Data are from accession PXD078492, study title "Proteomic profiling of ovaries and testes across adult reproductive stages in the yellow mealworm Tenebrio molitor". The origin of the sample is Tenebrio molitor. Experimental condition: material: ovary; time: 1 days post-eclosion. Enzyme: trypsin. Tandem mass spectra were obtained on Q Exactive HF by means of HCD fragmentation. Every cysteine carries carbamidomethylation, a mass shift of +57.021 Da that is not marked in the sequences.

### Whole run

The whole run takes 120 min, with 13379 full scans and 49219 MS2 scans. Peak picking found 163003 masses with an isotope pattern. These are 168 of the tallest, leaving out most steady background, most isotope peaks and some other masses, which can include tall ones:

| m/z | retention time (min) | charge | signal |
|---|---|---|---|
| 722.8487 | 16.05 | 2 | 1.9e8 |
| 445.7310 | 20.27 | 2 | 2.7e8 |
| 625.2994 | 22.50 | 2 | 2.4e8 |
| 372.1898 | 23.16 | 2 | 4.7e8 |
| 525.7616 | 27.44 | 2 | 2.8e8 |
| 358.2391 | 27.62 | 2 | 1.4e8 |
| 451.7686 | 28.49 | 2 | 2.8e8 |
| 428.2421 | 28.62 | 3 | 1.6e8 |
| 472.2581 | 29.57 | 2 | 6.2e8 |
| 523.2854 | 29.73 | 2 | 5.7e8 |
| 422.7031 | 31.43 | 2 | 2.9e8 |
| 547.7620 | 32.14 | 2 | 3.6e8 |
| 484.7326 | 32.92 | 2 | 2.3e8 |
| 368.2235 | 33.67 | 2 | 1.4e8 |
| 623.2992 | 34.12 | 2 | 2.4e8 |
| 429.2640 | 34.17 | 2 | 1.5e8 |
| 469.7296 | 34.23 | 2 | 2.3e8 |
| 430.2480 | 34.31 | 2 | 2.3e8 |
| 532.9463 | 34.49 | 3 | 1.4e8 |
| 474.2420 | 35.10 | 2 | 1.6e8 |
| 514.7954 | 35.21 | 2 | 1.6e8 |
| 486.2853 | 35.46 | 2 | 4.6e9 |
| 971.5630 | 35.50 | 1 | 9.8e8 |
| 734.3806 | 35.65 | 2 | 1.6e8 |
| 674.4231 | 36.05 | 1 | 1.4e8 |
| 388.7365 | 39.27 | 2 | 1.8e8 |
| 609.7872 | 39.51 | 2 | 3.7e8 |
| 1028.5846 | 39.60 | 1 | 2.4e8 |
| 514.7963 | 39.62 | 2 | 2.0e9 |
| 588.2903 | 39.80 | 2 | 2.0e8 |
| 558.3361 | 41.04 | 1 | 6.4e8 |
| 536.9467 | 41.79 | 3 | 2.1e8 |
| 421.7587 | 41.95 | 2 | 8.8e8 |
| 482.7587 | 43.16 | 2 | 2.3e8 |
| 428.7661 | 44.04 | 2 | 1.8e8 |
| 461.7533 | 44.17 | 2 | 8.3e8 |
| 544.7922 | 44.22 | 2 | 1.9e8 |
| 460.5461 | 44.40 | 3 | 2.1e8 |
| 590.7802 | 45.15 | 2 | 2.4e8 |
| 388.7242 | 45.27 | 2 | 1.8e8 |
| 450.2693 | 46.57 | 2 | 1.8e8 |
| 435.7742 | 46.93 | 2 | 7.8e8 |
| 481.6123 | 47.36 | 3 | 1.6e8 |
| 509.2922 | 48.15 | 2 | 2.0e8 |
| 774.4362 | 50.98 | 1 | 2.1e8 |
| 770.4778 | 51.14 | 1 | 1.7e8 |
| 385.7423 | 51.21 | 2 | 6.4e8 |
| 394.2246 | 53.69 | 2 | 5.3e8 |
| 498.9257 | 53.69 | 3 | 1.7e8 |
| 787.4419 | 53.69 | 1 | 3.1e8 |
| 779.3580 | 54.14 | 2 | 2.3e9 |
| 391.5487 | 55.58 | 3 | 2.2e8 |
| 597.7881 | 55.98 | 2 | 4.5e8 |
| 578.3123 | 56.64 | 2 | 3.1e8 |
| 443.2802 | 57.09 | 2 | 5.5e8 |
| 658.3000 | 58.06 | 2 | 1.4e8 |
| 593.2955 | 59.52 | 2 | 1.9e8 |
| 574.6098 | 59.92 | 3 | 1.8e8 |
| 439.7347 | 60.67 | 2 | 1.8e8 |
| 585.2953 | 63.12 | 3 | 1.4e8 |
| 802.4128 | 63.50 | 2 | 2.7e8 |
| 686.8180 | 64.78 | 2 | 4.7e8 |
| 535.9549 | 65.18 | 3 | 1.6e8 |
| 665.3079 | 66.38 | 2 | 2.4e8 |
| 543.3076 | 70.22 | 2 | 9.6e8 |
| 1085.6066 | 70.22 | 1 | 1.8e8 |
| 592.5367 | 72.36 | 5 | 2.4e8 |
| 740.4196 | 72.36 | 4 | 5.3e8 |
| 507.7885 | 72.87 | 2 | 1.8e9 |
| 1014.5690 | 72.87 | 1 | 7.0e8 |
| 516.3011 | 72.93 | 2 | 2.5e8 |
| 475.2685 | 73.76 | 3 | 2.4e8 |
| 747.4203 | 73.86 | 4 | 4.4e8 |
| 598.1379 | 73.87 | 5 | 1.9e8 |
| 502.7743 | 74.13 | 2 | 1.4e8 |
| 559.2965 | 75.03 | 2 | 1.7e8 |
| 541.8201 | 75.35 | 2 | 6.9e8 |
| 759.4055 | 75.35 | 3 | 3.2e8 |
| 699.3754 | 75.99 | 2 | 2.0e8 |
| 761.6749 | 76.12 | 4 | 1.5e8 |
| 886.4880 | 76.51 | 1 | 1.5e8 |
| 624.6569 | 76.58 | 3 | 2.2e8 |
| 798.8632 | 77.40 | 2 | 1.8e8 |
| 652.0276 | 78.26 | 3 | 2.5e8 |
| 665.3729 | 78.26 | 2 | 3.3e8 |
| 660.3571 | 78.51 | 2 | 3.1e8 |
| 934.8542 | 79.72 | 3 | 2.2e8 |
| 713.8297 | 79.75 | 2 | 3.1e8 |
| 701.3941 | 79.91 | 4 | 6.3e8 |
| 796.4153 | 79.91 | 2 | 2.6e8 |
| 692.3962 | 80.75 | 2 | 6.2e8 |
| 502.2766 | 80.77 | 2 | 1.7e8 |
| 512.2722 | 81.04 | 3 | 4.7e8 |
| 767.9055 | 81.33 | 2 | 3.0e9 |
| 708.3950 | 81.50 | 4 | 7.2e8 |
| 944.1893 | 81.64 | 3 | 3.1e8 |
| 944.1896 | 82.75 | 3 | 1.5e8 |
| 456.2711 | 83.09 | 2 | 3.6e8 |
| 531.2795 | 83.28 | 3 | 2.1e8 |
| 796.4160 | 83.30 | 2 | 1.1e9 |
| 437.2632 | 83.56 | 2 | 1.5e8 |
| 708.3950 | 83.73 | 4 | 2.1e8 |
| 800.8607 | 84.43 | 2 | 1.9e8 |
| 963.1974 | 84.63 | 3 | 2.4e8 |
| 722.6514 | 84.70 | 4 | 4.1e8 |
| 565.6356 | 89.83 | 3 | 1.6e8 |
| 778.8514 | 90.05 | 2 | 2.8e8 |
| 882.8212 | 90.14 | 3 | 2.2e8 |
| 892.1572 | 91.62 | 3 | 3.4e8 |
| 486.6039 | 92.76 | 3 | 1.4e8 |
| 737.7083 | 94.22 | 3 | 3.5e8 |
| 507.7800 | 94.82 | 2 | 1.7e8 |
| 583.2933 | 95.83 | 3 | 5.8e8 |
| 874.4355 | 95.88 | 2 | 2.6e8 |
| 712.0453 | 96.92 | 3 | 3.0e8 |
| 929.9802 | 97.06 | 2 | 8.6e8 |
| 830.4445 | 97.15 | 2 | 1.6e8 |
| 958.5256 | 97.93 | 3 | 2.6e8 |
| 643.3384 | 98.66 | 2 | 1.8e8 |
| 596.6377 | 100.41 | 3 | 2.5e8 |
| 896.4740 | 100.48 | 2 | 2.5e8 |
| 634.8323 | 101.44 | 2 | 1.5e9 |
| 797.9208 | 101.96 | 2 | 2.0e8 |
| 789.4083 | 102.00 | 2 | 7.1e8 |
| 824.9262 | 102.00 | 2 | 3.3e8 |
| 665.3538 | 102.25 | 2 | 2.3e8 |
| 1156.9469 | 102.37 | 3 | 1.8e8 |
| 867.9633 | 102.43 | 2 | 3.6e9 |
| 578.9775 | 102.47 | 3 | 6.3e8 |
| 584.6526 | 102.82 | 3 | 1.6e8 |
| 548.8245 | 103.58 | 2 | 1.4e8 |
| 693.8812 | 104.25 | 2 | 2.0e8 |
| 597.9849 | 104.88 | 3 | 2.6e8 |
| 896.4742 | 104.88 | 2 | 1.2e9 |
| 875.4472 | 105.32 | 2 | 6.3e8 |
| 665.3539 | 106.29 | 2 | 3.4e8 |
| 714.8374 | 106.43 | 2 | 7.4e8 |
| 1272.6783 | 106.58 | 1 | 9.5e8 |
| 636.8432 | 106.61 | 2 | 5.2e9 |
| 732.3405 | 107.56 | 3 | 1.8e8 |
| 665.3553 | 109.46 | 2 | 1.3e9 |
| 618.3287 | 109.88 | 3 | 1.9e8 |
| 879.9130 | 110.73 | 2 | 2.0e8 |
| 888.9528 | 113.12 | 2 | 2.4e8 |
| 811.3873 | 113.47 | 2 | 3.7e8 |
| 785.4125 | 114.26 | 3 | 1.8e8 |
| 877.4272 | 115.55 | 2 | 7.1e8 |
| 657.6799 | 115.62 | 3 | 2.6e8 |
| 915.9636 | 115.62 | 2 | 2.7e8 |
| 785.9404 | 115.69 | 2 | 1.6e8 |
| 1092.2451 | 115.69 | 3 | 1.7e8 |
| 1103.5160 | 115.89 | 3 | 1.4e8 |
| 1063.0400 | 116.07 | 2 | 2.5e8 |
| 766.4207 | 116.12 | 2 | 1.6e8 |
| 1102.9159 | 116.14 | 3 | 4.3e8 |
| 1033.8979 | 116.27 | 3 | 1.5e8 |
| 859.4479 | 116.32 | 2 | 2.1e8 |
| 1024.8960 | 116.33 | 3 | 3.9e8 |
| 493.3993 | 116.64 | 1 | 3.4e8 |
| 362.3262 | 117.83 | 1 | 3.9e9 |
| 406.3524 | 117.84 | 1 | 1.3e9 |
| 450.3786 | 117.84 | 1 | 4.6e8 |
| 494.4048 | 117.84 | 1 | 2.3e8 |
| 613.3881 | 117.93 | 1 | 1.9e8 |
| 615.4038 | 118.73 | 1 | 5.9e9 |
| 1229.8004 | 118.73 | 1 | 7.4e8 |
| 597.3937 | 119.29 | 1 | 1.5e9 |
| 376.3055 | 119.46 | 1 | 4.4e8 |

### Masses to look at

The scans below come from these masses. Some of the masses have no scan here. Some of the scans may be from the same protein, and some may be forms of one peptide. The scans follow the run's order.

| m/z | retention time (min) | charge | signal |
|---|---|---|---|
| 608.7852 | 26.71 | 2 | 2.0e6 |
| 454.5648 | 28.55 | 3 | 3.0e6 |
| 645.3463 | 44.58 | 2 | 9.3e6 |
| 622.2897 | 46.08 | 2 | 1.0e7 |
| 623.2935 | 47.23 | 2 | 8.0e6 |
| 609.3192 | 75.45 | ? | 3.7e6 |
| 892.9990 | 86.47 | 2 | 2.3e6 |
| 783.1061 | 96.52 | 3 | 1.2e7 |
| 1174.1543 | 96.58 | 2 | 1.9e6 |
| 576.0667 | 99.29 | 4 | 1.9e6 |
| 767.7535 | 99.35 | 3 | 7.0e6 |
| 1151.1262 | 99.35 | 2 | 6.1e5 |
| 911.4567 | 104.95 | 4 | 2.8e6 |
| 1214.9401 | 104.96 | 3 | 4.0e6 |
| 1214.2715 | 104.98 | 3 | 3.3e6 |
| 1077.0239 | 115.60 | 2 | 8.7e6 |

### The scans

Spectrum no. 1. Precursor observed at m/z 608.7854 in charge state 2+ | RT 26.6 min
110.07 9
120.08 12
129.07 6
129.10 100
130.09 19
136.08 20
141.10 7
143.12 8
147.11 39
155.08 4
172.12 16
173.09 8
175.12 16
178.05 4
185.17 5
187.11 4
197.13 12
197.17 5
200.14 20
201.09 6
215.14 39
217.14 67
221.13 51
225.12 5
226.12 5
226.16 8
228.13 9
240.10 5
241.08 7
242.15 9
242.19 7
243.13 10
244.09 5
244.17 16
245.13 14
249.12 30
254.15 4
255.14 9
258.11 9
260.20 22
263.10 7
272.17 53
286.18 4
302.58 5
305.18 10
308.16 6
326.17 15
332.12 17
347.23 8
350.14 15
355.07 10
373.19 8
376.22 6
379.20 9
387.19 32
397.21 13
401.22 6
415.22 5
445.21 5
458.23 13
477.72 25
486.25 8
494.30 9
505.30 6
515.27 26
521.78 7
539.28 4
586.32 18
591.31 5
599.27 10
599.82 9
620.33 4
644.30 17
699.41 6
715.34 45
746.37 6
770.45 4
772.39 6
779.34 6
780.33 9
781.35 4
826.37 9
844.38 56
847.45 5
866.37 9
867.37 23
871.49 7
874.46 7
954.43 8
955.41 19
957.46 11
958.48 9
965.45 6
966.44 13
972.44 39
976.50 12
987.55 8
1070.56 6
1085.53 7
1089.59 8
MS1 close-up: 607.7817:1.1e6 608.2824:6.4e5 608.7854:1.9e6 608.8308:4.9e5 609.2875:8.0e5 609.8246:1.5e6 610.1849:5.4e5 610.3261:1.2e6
Fragment matches: 175.12 -> y1; 272.17 -> y2; 401.22 -> y3; 644.30 -> y5; 715.34 -> y6; 844.38 -> y7; 972.44 -> y8; 1085.53 -> y9; 245.13 -> b2; 373.19 -> b3; 255.14 -> y2-NH3; 826.37 -> y7-H2O; 954.43 -> y8-H2O; 955.41 -> y8-NH3; 477.72 -> y8-H2O^2; 217.14 -> a2
First choice: MLQEAENEPR
Confidence in the match: 99%
Source protein: LIM zinc-binding domain-containing protein (GEV33_005119, A0A8J6LFU2)

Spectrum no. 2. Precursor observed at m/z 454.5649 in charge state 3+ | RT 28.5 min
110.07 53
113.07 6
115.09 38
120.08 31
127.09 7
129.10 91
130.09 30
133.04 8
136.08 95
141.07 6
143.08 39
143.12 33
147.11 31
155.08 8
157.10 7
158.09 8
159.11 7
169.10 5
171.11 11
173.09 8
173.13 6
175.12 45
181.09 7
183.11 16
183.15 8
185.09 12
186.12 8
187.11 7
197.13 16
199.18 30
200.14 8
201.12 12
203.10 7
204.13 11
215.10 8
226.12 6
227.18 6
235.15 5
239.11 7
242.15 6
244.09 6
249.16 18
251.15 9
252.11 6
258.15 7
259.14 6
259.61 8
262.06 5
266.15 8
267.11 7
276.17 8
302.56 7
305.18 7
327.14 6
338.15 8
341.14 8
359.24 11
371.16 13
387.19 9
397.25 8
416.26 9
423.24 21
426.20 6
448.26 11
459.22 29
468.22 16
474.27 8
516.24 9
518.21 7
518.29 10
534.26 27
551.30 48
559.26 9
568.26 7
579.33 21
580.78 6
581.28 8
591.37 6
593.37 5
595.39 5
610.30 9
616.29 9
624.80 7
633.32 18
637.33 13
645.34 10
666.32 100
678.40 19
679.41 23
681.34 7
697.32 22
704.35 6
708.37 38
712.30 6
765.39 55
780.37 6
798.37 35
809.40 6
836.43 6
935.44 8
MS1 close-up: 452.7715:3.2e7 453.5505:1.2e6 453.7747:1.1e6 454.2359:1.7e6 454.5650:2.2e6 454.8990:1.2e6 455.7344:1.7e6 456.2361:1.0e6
Fragment matches: nothing assigned
First choice: unknown

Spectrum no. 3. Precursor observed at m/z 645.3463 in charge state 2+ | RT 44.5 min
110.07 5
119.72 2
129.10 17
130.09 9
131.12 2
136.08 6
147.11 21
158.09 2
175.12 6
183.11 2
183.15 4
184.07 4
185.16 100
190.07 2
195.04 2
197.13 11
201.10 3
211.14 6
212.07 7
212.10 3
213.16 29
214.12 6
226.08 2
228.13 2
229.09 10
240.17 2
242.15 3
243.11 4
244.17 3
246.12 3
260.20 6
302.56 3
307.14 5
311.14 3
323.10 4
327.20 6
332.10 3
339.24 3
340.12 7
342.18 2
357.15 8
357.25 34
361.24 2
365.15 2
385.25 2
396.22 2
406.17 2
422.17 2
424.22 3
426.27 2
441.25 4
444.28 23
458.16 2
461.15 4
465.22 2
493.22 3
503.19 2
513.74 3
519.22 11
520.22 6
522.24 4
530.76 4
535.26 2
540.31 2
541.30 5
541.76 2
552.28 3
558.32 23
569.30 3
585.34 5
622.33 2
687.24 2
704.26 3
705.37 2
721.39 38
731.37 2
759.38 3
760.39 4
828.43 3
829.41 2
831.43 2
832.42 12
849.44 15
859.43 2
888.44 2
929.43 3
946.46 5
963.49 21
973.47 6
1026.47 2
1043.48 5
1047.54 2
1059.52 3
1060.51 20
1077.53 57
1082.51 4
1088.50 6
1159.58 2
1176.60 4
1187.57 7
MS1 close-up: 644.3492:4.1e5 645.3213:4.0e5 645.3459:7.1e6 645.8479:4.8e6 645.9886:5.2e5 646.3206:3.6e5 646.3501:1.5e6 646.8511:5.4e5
Fragment matches: 147.11 -> y1; 260.20 -> y2; 357.25 -> y3; 444.28 -> y4; 558.32 -> y5; 721.39 -> y6; 849.44 -> y7; 963.49 -> y8; 1077.53 -> y9; 1176.60 -> y10; 213.16 -> b2; 327.20 -> b3; 441.25 -> b4; 569.30 -> b5; 129.10 -> y1-H2O; 130.09 -> y1-NH3; 339.24 -> y3-H2O; 426.27 -> y4-H2O; 540.31 -> y5-H2O; 541.30 -> y5-NH3; 831.43 -> y7-H2O; 832.42 -> y7-NH3; 946.46 -> y8-NH3; 1059.52 -> y9-H2O; 1060.51 -> y9-NH3; 530.76 -> y9-NH3^2; 1159.58 -> y10-NH3; 424.22 -> b4-NH3; 552.28 -> b5-NH3; 185.16 -> a2; 183.15 -> PL-CO internal; 201.10 -> NN-CO internal; 211.14 -> PL internal; 214.12 -> VN internal; 229.09 -> NN internal; 243.11 -> NQ internal; 357.15 -> NNQ internal; 365.15 -> YNS internal; 520.22 -> NNQY internal; 136.08 -> immonium Y
First choice: LVNNQYNSPLK
Confidence in the match: 99%
Source protein: LIM zinc-binding domain-containing protein (GEV33_005119, A0A8J6LFU2)

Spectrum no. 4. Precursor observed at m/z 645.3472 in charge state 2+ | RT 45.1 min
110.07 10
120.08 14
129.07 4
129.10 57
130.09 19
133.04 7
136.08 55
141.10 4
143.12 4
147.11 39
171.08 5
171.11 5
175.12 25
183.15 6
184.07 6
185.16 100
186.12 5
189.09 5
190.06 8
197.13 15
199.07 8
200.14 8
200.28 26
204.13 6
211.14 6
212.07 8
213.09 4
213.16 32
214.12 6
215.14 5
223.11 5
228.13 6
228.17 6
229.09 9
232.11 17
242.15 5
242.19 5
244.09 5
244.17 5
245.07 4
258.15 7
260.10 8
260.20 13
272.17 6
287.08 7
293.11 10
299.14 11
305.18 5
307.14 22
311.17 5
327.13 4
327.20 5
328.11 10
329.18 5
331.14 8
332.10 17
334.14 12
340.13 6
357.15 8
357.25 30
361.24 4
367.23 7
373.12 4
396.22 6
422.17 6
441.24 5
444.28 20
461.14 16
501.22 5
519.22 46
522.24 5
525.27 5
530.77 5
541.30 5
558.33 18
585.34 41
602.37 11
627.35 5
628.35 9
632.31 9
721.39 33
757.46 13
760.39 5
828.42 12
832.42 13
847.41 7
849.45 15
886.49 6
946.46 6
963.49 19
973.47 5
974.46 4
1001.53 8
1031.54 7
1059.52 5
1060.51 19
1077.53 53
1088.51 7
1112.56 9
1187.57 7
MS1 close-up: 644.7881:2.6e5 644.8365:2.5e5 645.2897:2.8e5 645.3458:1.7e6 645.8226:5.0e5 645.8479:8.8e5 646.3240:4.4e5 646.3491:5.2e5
The same precursor as scan 3. Recurring here: scan 3's y2, y3, y4, y5, y6, y7, y8 and y9.
Fragment matches: 147.11 -> y1; 260.20 -> y2; 357.25 -> y3; 444.28 -> y4; 558.33 -> y5; 721.39 -> y6; 849.45 -> y7; 963.49 -> y8; 1077.53 -> y9; 213.16 -> b2; 327.20 -> b3; 441.24 -> b4; 129.10 -> y1-H2O; 130.09 -> y1-NH3; 242.19 -> y2-H2O; 541.30 -> y5-NH3; 832.42 -> y7-NH3; 946.46 -> y8-NH3; 1059.52 -> y9-H2O; 1060.51 -> y9-NH3; 185.16 -> a2; 183.15 -> PL-CO internal; 186.12 -> VN-CO internal; 211.14 -> PL internal; 214.12 -> VN internal; 229.09 -> NN internal; 357.15 -> NNQ internal; 136.08 -> immonium Y
First choice: LVNNQYNSPLK
Confidence in the match: 99%
Source protein: LIM zinc-binding domain-containing protein (GEV33_005119, A0A8J6LFU2)

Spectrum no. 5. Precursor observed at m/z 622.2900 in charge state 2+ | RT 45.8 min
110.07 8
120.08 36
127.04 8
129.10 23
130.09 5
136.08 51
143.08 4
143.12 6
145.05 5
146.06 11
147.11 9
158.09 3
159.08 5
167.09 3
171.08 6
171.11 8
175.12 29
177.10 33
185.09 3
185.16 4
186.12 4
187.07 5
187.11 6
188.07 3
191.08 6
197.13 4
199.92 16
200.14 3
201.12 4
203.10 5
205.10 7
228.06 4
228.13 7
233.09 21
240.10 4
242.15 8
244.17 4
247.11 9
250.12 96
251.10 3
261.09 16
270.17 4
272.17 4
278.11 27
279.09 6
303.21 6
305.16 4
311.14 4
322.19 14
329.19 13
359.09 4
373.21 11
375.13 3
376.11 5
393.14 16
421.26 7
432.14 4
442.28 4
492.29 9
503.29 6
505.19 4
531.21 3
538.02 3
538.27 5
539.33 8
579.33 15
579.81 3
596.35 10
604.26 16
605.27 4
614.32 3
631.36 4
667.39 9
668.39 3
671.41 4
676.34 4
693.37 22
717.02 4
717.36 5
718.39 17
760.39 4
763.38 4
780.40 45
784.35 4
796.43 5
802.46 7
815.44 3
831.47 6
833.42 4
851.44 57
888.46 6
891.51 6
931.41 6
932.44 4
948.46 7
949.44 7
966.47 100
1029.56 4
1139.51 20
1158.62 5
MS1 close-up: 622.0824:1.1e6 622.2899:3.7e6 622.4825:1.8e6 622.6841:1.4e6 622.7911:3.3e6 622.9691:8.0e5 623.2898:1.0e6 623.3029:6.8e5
Fragment matches: 175.12 -> y1; 322.19 -> y2; 421.26 -> y3; 492.29 -> y4; 579.33 -> y5; 693.37 -> y6; 780.40 -> y7; 851.44 -> y8; 966.47 -> y9; 278.11 -> b2; 393.14 -> b3; 158.09 -> y1-NH3; 305.16 -> y2-NH3; 676.34 -> y6-NH3; 763.38 -> y7-NH3; 833.42 -> y8-H2O; 948.46 -> y9-H2O; 949.44 -> y9-NH3; 261.09 -> b2-NH3; 375.13 -> b3-H2O; 376.11 -> b3-NH3; 250.12 -> a2; 143.12 -> AV-CO internal; 159.08 -> AS internal; 171.11 -> AV internal; 187.07 -> DA internal; 120.08 -> immonium F; 136.08 -> immonium Y
First choice: NYDASNSAVFR
Confidence in the match: 99%
Source protein: LIM zinc-binding domain-containing protein (GEV33_005119, A0A8J6LFU2)

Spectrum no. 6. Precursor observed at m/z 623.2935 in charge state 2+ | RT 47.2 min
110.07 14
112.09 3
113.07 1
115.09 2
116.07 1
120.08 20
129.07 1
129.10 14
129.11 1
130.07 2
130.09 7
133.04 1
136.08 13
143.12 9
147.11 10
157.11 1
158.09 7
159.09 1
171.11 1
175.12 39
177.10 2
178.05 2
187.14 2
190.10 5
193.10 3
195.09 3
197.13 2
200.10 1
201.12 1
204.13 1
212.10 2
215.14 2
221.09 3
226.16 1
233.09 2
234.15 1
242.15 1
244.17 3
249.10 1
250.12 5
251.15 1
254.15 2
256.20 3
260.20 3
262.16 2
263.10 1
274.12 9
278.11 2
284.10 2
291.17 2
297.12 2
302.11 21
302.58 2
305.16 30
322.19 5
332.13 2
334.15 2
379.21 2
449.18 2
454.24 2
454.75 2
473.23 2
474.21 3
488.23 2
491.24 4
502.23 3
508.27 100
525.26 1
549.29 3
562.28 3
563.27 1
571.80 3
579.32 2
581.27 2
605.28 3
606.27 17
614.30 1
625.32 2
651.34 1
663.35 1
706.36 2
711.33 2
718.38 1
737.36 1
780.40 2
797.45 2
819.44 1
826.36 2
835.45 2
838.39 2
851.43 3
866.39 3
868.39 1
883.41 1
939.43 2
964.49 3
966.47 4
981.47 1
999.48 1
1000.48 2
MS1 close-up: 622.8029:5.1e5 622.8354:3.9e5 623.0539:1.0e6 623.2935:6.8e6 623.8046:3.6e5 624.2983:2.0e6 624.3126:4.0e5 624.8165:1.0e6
Fragment matches: 175.12 -> y1; 322.19 -> y2; 579.32 -> y5; 780.40 -> y7; 851.43 -> y8; 966.47 -> y9; 278.11 -> b2; 157.11 -> y1-H2O; 158.09 -> y1-NH3; 305.16 -> y2-NH3; 250.12 -> a2; 112.09 -> immonium R-NH3; 120.08 -> immonium F; 129.11 -> immonium R; 136.08 -> immonium Y
First choice: NYDASNSAVFR as its M+2 isotope
Confidence in the match: 98%
Source protein: LIM zinc-binding domain-containing protein (GEV33_005119, A0A8J6LFU2)

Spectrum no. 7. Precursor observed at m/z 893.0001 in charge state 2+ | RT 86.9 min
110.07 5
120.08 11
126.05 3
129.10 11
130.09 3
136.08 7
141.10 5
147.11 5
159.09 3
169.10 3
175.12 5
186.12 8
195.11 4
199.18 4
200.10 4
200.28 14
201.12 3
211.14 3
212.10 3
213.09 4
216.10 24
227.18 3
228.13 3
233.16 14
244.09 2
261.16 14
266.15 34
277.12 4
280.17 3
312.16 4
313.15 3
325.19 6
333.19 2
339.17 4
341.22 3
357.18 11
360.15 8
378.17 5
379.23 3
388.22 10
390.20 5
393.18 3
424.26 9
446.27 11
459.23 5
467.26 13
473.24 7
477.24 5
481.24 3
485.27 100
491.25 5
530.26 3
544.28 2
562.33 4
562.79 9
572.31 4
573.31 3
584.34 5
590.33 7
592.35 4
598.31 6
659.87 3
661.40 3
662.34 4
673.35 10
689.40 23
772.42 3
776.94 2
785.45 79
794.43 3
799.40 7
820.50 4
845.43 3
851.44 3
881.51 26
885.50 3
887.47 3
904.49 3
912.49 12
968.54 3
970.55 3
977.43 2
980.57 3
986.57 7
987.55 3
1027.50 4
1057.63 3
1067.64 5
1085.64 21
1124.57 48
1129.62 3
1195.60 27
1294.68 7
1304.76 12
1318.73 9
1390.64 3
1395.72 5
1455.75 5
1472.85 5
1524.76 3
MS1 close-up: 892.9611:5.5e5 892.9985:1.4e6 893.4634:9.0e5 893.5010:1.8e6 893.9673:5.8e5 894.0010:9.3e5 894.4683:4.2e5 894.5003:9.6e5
Fragment matches: 147.11 -> y1; 388.22 -> y4; 485.27 -> y5; 584.34 -> y6; 881.51 -> y9; 980.57 -> y10; 1304.76 -> y13; 1472.85 -> y15; 785.45 -> y16^2; 216.10 -> b2; 313.15 -> b3; 481.24 -> b5; 904.49 -> b9; 129.10 -> y1-H2O; 130.09 -> y1-NH3; 467.26 -> y5-H2O; 776.94 -> y16-NH3^2; 393.18 -> b4-NH3; 887.47 -> b9-NH3; 266.15 -> PPA internal; 325.19 -> PNL internal; 339.17 -> PPGS internal; 424.26 -> PNLV internal; 477.24 -> PPAPN internal; 590.33 -> PPAPNL internal; 592.35 -> PAPNLV internal
First choice: TNPPAPNLVPVTVPPGSK
Confidence in the match: 99%
Source protein: LIM zinc-binding domain-containing protein (GEV33_005119, A0A8J6LFU2)

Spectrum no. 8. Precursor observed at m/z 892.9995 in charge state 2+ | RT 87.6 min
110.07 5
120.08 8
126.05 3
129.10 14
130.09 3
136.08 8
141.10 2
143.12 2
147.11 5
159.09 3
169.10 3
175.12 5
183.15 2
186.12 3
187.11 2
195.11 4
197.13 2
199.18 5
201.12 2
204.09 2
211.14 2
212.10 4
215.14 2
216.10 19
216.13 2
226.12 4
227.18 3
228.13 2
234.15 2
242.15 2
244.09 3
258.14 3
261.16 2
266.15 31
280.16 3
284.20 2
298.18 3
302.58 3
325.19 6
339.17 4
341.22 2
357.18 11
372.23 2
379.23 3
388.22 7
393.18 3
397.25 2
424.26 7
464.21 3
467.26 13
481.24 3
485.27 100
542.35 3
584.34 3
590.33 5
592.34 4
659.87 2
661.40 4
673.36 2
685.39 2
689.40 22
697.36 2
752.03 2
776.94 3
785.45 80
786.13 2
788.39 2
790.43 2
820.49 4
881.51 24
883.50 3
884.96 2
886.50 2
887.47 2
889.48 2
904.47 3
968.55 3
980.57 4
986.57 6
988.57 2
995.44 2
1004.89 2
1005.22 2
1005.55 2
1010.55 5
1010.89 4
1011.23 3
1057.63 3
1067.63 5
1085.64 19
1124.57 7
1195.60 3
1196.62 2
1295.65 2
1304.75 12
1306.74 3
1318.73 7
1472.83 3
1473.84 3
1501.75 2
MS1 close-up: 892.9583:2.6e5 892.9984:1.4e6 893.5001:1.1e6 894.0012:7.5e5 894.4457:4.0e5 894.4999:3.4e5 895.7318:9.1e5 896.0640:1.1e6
Same precursor as scan 7. Shared peaks include that scan's y4, y5, y6, y9, y10, y13, y15 and y16^2.
Fragment matches: 147.11 -> y1; 234.15 -> y2; 388.22 -> y4; 485.27 -> y5; 584.34 -> y6; 685.39 -> y7; 881.51 -> y9; 980.57 -> y10; 1304.75 -> y13; 1472.83 -> y15; 785.45 -> y16^2; 216.10 -> b2; 481.24 -> b5; 129.10 -> y1-H2O; 130.09 -> y1-NH3; 216.13 -> y2-H2O; 467.26 -> y5-H2O; 776.94 -> y16-NH3^2; 393.18 -> b4-NH3; 464.21 -> b5-NH3; 788.39 -> b8-NH3; 887.47 -> b9-NH3; 141.10 -> PA-CO internal; 169.10 -> PA internal; 195.11 -> PP internal; 197.13 -> VP internal; 201.12 -> VT internal; 212.10 -> NP internal; 228.13 -> NL internal; 266.15 -> PPA internal; 280.16 -> PVT-H2O internal; 298.18 -> PVT internal; 325.19 -> PNL internal; 339.17 -> PPGS internal; 397.25 -> VPVT internal; 424.26 -> PNLV internal; 590.33 -> PPAPNL internal; 592.34 -> PAPNLV internal; 1473.84 -> y15 13C
First choice: TNPPAPNLVPVTVPPGSK
Confidence in the match: 98%
Source protein: LIM zinc-binding domain-containing protein (GEV33_005119, A0A8J6LFU2)

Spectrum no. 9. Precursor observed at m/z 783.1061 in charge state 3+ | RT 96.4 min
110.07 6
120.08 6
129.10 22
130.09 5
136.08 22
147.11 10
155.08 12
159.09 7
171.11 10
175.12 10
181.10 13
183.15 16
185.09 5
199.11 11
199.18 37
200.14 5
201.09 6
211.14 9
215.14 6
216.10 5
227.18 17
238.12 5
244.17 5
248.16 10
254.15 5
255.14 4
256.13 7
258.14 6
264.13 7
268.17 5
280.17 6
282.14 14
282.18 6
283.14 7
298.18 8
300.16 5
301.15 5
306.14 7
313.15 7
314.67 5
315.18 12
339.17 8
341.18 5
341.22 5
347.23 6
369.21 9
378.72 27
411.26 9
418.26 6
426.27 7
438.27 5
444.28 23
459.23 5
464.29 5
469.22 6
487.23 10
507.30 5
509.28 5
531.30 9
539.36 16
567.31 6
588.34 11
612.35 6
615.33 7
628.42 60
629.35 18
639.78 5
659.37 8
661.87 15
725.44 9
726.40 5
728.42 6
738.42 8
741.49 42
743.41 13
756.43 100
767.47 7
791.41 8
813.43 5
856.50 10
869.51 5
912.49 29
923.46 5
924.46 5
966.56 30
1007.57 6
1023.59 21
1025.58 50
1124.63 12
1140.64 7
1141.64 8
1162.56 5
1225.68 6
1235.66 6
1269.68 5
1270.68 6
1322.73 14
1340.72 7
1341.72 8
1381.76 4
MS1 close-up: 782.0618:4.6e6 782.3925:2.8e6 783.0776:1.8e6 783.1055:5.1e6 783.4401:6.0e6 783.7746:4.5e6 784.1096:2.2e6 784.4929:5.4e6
Fragment matches: 147.11 -> y1; 248.16 -> y2; 347.23 -> y3; 444.28 -> y4; 588.34 -> y6; 659.37 -> y7; 756.43 -> y8; 378.72 -> y8^2; 869.51 -> y9; 966.56 -> y10; 1023.59 -> y11; 1124.63 -> y12; 1225.68 -> y13; 1322.73 -> y14; 661.87 -> y14^2; 301.15 -> b4; 487.23 -> b5; 615.33 -> b6; 813.43 -> b8; 912.49 -> b9; 1025.58 -> b10; 1381.76 -> b14; 129.10 -> y1-H2O; 130.09 -> y1-NH3; 426.27 -> y4-H2O; 738.42 -> y8-H2O; 283.14 -> b4-H2O; 469.22 -> b5-H2O; 1007.57 -> b10-H2O; 459.23 -> a5; 155.08 -> GP internal; 171.11 -> PT-CO internal; 181.10 -> PT-H2O internal; 183.15 -> IP-CO internal; 185.09 -> SP internal; 199.11 -> PT internal; 211.14 -> IP internal; 216.10 -> AGS internal; 238.12 -> TGP-H2O internal; 256.13 -> TGP internal; 268.17 -> GPL internal; 282.14 -> PTT-H2O internal; 282.18 -> LPA internal; 300.16 -> PTT internal; 313.15 -> PAGS internal; 315.18 -> WK internal; 369.21 -> TGPL internal; 411.26 -> PTVI internal; 509.28 -> PAGSPV internal; 567.31 -> PTTGPL internal; 159.09 -> immonium W
First choice: GGSVWKPTVIPTTGPLPAGSPVTK
Confidence in the match: 99%
Source protein: LIM zinc-binding domain-containing protein (GEV33_005119, A0A8J6LFU2)

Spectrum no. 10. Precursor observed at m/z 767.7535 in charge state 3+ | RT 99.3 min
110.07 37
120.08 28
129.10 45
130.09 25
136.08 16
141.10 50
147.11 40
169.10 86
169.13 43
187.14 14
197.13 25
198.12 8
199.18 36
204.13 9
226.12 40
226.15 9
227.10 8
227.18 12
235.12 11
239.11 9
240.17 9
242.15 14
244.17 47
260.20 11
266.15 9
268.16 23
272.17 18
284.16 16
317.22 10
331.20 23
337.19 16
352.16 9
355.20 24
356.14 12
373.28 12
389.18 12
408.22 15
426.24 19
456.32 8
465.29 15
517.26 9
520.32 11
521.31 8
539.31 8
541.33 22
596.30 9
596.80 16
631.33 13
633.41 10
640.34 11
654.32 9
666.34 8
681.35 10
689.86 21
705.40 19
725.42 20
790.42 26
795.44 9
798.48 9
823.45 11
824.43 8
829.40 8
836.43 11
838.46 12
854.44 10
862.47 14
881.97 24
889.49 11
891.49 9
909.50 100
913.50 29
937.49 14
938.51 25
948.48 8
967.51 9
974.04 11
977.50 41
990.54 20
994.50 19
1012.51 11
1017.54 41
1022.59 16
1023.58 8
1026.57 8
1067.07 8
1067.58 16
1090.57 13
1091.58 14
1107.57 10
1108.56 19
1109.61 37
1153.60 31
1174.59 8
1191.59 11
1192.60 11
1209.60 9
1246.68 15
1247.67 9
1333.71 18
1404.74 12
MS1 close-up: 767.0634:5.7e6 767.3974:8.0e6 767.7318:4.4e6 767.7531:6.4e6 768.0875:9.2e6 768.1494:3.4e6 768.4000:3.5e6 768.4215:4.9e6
Fragment matches: 147.11 -> y1; 244.17 -> y2; 331.20 -> y3; 541.33 -> y5; 725.42 -> y7; 909.50 -> y9; 1022.59 -> y10; 1109.61 -> y11; 1246.68 -> y12; 1333.71 -> y13; 1404.74 -> y14; 838.46 -> y17^2; 881.97 -> y18^2; 938.51 -> y19^2; 974.04 -> y20^2; 1017.54 -> y21^2; 169.10 -> b2; 268.16 -> b3; 355.20 -> b4; 426.24 -> b5; 539.31 -> b6; 640.34 -> b14^2; 129.10 -> y1-H2O; 130.09 -> y1-NH3; 226.15 -> y2-H2O; 891.49 -> y9-H2O; 337.19 -> b4-H2O; 408.22 -> b5-H2O; 521.31 -> b6-H2O; 631.33 -> b14-H2O^2; 141.10 -> a2; 240.17 -> a3; 169.13 -> PV-CO internal; 197.13 -> PV internal; 266.15 -> PVS-H2O internal; 284.16 -> PVS internal; 110.07 -> immonium H
First choice: APVSAISSALASHSLPSPSPLSPK
Confidence in the match: 99%
Source protein: LIM zinc-binding domain-containing protein (GEV33_005119, A0A8J6LFU2)
Probable co-eluting peptide: GVPQYTVGQYGIPR (2+), giving 272.17 -> y2; 790.42 -> y7; 889.49 -> y8; 990.54 -> y9; 1153.60 -> y10

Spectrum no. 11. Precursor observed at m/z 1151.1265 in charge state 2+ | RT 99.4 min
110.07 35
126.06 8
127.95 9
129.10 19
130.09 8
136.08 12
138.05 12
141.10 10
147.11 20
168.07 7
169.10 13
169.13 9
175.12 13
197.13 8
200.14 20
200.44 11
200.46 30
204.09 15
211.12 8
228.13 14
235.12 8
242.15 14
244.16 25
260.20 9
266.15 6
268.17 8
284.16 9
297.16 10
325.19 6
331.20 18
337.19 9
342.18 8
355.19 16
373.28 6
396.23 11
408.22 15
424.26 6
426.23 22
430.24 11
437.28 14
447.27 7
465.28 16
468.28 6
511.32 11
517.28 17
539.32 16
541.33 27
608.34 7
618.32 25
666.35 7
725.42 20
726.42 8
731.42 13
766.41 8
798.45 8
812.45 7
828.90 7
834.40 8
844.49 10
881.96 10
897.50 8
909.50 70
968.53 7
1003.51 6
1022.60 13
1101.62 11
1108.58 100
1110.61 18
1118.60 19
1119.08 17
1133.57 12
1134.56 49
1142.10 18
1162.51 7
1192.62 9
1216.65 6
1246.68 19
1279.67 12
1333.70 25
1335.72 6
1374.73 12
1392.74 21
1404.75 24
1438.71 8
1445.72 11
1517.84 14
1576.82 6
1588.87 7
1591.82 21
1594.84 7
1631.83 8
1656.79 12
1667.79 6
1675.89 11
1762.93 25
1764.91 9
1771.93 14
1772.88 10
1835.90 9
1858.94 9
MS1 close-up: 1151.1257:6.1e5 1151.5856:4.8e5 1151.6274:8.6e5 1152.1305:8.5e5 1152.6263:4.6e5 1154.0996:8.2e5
Same neutral mass as scan 10, in a different charge state and at about the same time. Recurring here: that scan's y5, y7, y9, y10, y12, y13, y14 and y18^2.
Fragment matches: 147.11 -> y1; 244.16 -> y2; 331.20 -> y3; 541.33 -> y5; 725.42 -> y7; 812.45 -> y8; 909.50 -> y9; 1022.60 -> y10; 1246.68 -> y12; 1333.70 -> y13; 1404.75 -> y14; 1517.84 -> y15; 1588.87 -> y16; 1675.89 -> y17; 1762.93 -> y18; 881.96 -> y18^2; 169.10 -> b2; 268.17 -> b3; 355.19 -> b4; 426.23 -> b5; 539.32 -> b6; 897.50 -> b10; 968.53 -> b11; 1192.62 -> b13; 1279.67 -> b14; 1392.74 -> b15; 1576.82 -> b17; 129.10 -> y1-H2O; 130.09 -> y1-NH3; 337.19 -> b4-H2O; 408.22 -> b5-H2O; 608.34 -> b7-H2O; 766.41 -> b9-H2O; 1374.73 -> b15-H2O; 141.10 -> a2; 511.32 -> a6; 1142.10 -> p-H2O^2; 169.13 -> PV-CO internal; 197.13 -> PV internal; 266.15 -> PVS-H2O internal; 284.16 -> PVS internal; 468.28 -> PVSAI internal; 110.07 -> immonium H
First choice: APVSAISSALASHSLPSPSPLSPK
Confidence in the match: 99%
Source protein: LIM zinc-binding domain-containing protein (GEV33_005119, A0A8J6LFU2)

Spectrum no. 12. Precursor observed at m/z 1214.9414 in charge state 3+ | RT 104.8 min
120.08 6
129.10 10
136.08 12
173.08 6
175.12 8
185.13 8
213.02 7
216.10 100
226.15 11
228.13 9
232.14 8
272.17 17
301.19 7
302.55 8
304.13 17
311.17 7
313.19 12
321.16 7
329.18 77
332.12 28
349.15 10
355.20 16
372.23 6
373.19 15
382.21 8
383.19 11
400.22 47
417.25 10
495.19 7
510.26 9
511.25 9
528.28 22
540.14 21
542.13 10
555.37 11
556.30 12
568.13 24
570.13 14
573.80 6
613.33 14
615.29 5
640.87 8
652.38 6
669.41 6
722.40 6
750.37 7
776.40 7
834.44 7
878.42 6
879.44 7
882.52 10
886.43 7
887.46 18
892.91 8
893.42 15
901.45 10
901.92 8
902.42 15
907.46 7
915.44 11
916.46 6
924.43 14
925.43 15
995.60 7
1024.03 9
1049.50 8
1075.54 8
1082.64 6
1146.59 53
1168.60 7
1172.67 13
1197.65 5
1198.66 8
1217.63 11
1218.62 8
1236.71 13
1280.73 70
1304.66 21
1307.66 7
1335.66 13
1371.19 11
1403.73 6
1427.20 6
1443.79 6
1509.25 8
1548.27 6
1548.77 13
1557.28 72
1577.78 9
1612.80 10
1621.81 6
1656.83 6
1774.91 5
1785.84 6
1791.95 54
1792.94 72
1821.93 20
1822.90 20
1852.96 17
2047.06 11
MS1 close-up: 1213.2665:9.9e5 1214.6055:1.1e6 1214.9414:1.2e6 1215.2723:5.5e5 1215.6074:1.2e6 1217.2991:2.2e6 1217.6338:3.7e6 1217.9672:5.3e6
Fragment matches: 175.12 -> y1; 272.17 -> y2; 834.44 -> y7; 1146.59 -> y10; 573.80 -> y10^2; 1217.63 -> y11; 1304.66 -> y12; 1403.73 -> y13; 1577.78 -> y15; 1821.93 -> y17; 2047.06 -> y19; 1024.03 -> y19^2; 1168.60 -> y22^2; 1335.66 -> y25^2; 1371.19 -> y26^2; 1557.28 -> y29^2; 1656.83 -> y31^2; 216.10 -> b2; 329.18 -> b3; 400.22 -> b4; 528.28 -> b5; 1548.27 -> y29-H2O^2; 1548.77 -> y29-NH3^2; 1612.80 -> y30-NH3^2; 311.17 -> b3-H2O; 382.21 -> b4-H2O; 383.19 -> b4-NH3; 510.26 -> b5-H2O; 511.25 -> b5-NH3; 901.45 -> b17-H2O^2; 301.19 -> a3; 372.23 -> a4; 185.13 -> LA internal; 226.15 -> PK internal; 228.13 -> NL internal; 313.19 -> LAQ internal; 349.15 -> SFN internal; 355.20 -> VSAP internal; 373.19 -> QPF internal; 615.29 -> PFQAGN internal; 120.08 -> immonium F; 136.08 -> immonium Y
First choice: TNLAQPFQAGNYSTTPKPFSSVSAPSQSFNTLPR as its M+2 isotope
Confidence in the match: 98%
Source protein: LIM zinc-binding domain-containing protein (GEV33_005119, A0A8J6LFU2)

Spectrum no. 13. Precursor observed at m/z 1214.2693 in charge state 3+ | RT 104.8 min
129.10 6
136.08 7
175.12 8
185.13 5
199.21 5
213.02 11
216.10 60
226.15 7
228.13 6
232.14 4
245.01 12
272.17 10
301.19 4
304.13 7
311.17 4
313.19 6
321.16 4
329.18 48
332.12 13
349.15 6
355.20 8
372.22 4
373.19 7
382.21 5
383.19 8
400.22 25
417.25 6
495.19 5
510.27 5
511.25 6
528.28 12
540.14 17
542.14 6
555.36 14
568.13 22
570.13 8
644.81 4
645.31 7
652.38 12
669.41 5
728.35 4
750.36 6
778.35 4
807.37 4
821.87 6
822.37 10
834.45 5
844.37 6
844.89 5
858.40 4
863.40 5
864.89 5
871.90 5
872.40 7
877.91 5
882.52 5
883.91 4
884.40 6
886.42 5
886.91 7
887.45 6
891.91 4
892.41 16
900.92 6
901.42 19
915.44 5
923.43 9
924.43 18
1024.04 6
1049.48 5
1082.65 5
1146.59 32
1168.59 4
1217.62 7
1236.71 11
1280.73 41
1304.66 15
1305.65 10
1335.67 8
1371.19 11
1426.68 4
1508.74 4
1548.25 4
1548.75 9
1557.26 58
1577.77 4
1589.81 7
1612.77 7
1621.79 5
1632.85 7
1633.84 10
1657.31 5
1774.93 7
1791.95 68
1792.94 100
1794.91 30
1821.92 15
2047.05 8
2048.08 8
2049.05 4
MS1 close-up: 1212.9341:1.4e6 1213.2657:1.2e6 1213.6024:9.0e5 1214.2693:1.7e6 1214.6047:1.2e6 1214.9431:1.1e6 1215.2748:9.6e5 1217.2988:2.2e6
Fragment matches: 175.12 -> y1; 272.17 -> y2; 834.45 -> y7; 1146.59 -> y10; 1217.62 -> y11; 1304.66 -> y12; 1577.77 -> y15; 1821.92 -> y17; 2047.05 -> y19; 1024.04 -> y19^2; 1168.59 -> y22^2; 1335.67 -> y25^2; 1371.19 -> y26^2; 1508.74 -> y28^2; 1557.26 -> y29^2; 216.10 -> b2; 329.18 -> b3; 400.22 -> b4; 528.28 -> b5; 1426.68 -> y27-NH3^2; 1548.25 -> y29-H2O^2; 1548.75 -> y29-NH3^2; 1612.77 -> y30-NH3^2; 311.17 -> b3-H2O; 382.21 -> b4-H2O; 383.19 -> b4-NH3; 510.27 -> b5-H2O; 511.25 -> b5-NH3; 301.19 -> a3; 372.22 -> a4; 313.19 -> LAQ internal; 349.15 -> SFN internal; 355.20 -> VSAP internal; 373.19 -> QPF internal; 136.08 -> immonium Y
First choice: TNLAQPFQAGNYSTTPKPFSSVSAPSQSFNTLPR
Confidence in the match: 99%
Source protein: LIM zinc-binding domain-containing protein (GEV33_005119, A0A8J6LFU2)

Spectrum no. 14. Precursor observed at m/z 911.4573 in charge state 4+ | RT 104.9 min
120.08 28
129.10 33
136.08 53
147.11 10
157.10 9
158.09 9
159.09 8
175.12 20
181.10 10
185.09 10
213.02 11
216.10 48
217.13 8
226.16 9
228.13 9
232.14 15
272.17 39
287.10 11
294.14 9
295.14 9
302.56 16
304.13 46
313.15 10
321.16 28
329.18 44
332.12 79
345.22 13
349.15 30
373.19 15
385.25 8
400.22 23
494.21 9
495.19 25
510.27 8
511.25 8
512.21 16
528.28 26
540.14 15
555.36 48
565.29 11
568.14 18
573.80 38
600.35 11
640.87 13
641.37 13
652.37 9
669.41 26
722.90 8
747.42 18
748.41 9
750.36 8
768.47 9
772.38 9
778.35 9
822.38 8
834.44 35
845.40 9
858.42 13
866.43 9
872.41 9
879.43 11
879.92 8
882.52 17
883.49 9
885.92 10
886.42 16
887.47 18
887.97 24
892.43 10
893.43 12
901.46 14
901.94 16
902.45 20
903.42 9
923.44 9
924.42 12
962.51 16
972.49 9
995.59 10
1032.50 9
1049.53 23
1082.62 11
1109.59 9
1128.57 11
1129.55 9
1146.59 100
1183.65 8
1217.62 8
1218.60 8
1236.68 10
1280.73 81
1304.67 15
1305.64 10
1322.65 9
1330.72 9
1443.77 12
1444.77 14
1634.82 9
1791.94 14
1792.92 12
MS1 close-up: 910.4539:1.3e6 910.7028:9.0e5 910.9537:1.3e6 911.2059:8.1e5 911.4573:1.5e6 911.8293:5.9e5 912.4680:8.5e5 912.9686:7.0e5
Fragment matches: 175.12 -> y1; 272.17 -> y2; 385.25 -> y3; 600.35 -> y5; 747.42 -> y6; 834.44 -> y7; 962.51 -> y8; 1049.53 -> y9; 1146.59 -> y10; 573.80 -> y10^2; 1217.62 -> y11; 1304.67 -> y12; 216.10 -> b2; 329.18 -> b3; 400.22 -> b4; 528.28 -> b5; 1032.50 -> b19^2; 158.09 -> y1-NH3; 1128.57 -> y10-H2O; 1129.55 -> y10-NH3; 565.29 -> y10-NH3^2; 902.45 -> y17-H2O^2; 510.27 -> b5-H2O; 511.25 -> b5-NH3; 901.46 -> b17-H2O^2; 901.94 -> b17-NH3^2; 295.14 -> PSQ-H2O internal; 313.15 -> PSQ internal; 349.15 -> SFN internal; 373.19 -> QPF internal; 120.08 -> immonium F; 136.08 -> immonium Y
First choice: TNLAQPFQAGNYSTTPKPFSSVSAPSQSFNTLPR as its M+2 isotope
Confidence in the match: 90%
Alternative assignments: TNLAQPFQ[Deamidated]AGNYSTTPKPFSSVSAPSQSFNTLPR as its M+1 isotope, probability 5%
Source protein: LIM zinc-binding domain-containing protein (GEV33_005119, A0A8J6LFU2)

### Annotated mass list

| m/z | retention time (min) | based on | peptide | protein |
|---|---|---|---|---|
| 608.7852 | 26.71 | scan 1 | MLQEAENEPR | LIM zinc-binding domain-containing protein (A0A8J6LFU2) |
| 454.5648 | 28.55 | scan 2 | not assigned | - |
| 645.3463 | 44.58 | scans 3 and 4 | LVNNQYNSPLK | LIM zinc-binding domain-containing protein (A0A8J6LFU2) |
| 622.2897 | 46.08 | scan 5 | NYDASNSAVFR | LIM zinc-binding domain-containing protein (A0A8J6LFU2) |
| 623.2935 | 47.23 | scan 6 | NYDASNSAVFR as its M+2 isotope | LIM zinc-binding domain-containing protein (A0A8J6LFU2) |
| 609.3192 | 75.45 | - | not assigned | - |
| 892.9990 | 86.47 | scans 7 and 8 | TNPPAPNLVPVTVPPGSK | LIM zinc-binding domain-containing protein (A0A8J6LFU2) |
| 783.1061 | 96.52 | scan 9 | GGSVWKPTVIPTTGPLPAGSPVTK | LIM zinc-binding domain-containing protein (A0A8J6LFU2) |
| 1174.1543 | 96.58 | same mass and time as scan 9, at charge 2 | GGSVWKPTVIPTTGPLPAGSPVTK | LIM zinc-binding domain-containing protein (A0A8J6LFU2) |
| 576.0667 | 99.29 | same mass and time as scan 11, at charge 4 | APVSAISSALASHSLPSPSPLSPK | LIM zinc-binding domain-containing protein (A0A8J6LFU2) |
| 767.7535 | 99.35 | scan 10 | APVSAISSALASHSLPSPSPLSPK | LIM zinc-binding domain-containing protein (A0A8J6LFU2) |
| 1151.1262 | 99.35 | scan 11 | APVSAISSALASHSLPSPSPLSPK | LIM zinc-binding domain-containing protein (A0A8J6LFU2) |
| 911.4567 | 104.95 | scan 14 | TNLAQPFQAGNYSTTPKPFSSVSAPSQSFNTLPR as its M+2 isotope | LIM zinc-binding domain-containing protein (A0A8J6LFU2) |
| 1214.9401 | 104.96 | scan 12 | TNLAQPFQAGNYSTTPKPFSSVSAPSQSFNTLPR as its M+2 isotope | LIM zinc-binding domain-containing protein (A0A8J6LFU2) |
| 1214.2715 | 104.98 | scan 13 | TNLAQPFQAGNYSTTPKPFSSVSAPSQSFNTLPR | LIM zinc-binding domain-containing protein (A0A8J6LFU2) |
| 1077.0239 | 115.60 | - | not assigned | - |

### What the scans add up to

- Scans 1, 3, 4, 5, 6, 7, 8, 9, 10, 11, 12, 13 and 14: 7 peptides of LIM zinc-binding domain-containing protein (GEV33_005119, A0A8J6LFU2). These scans cover residues 5-28, 67-77, 110-130 and 242-317 of its 1165 residues.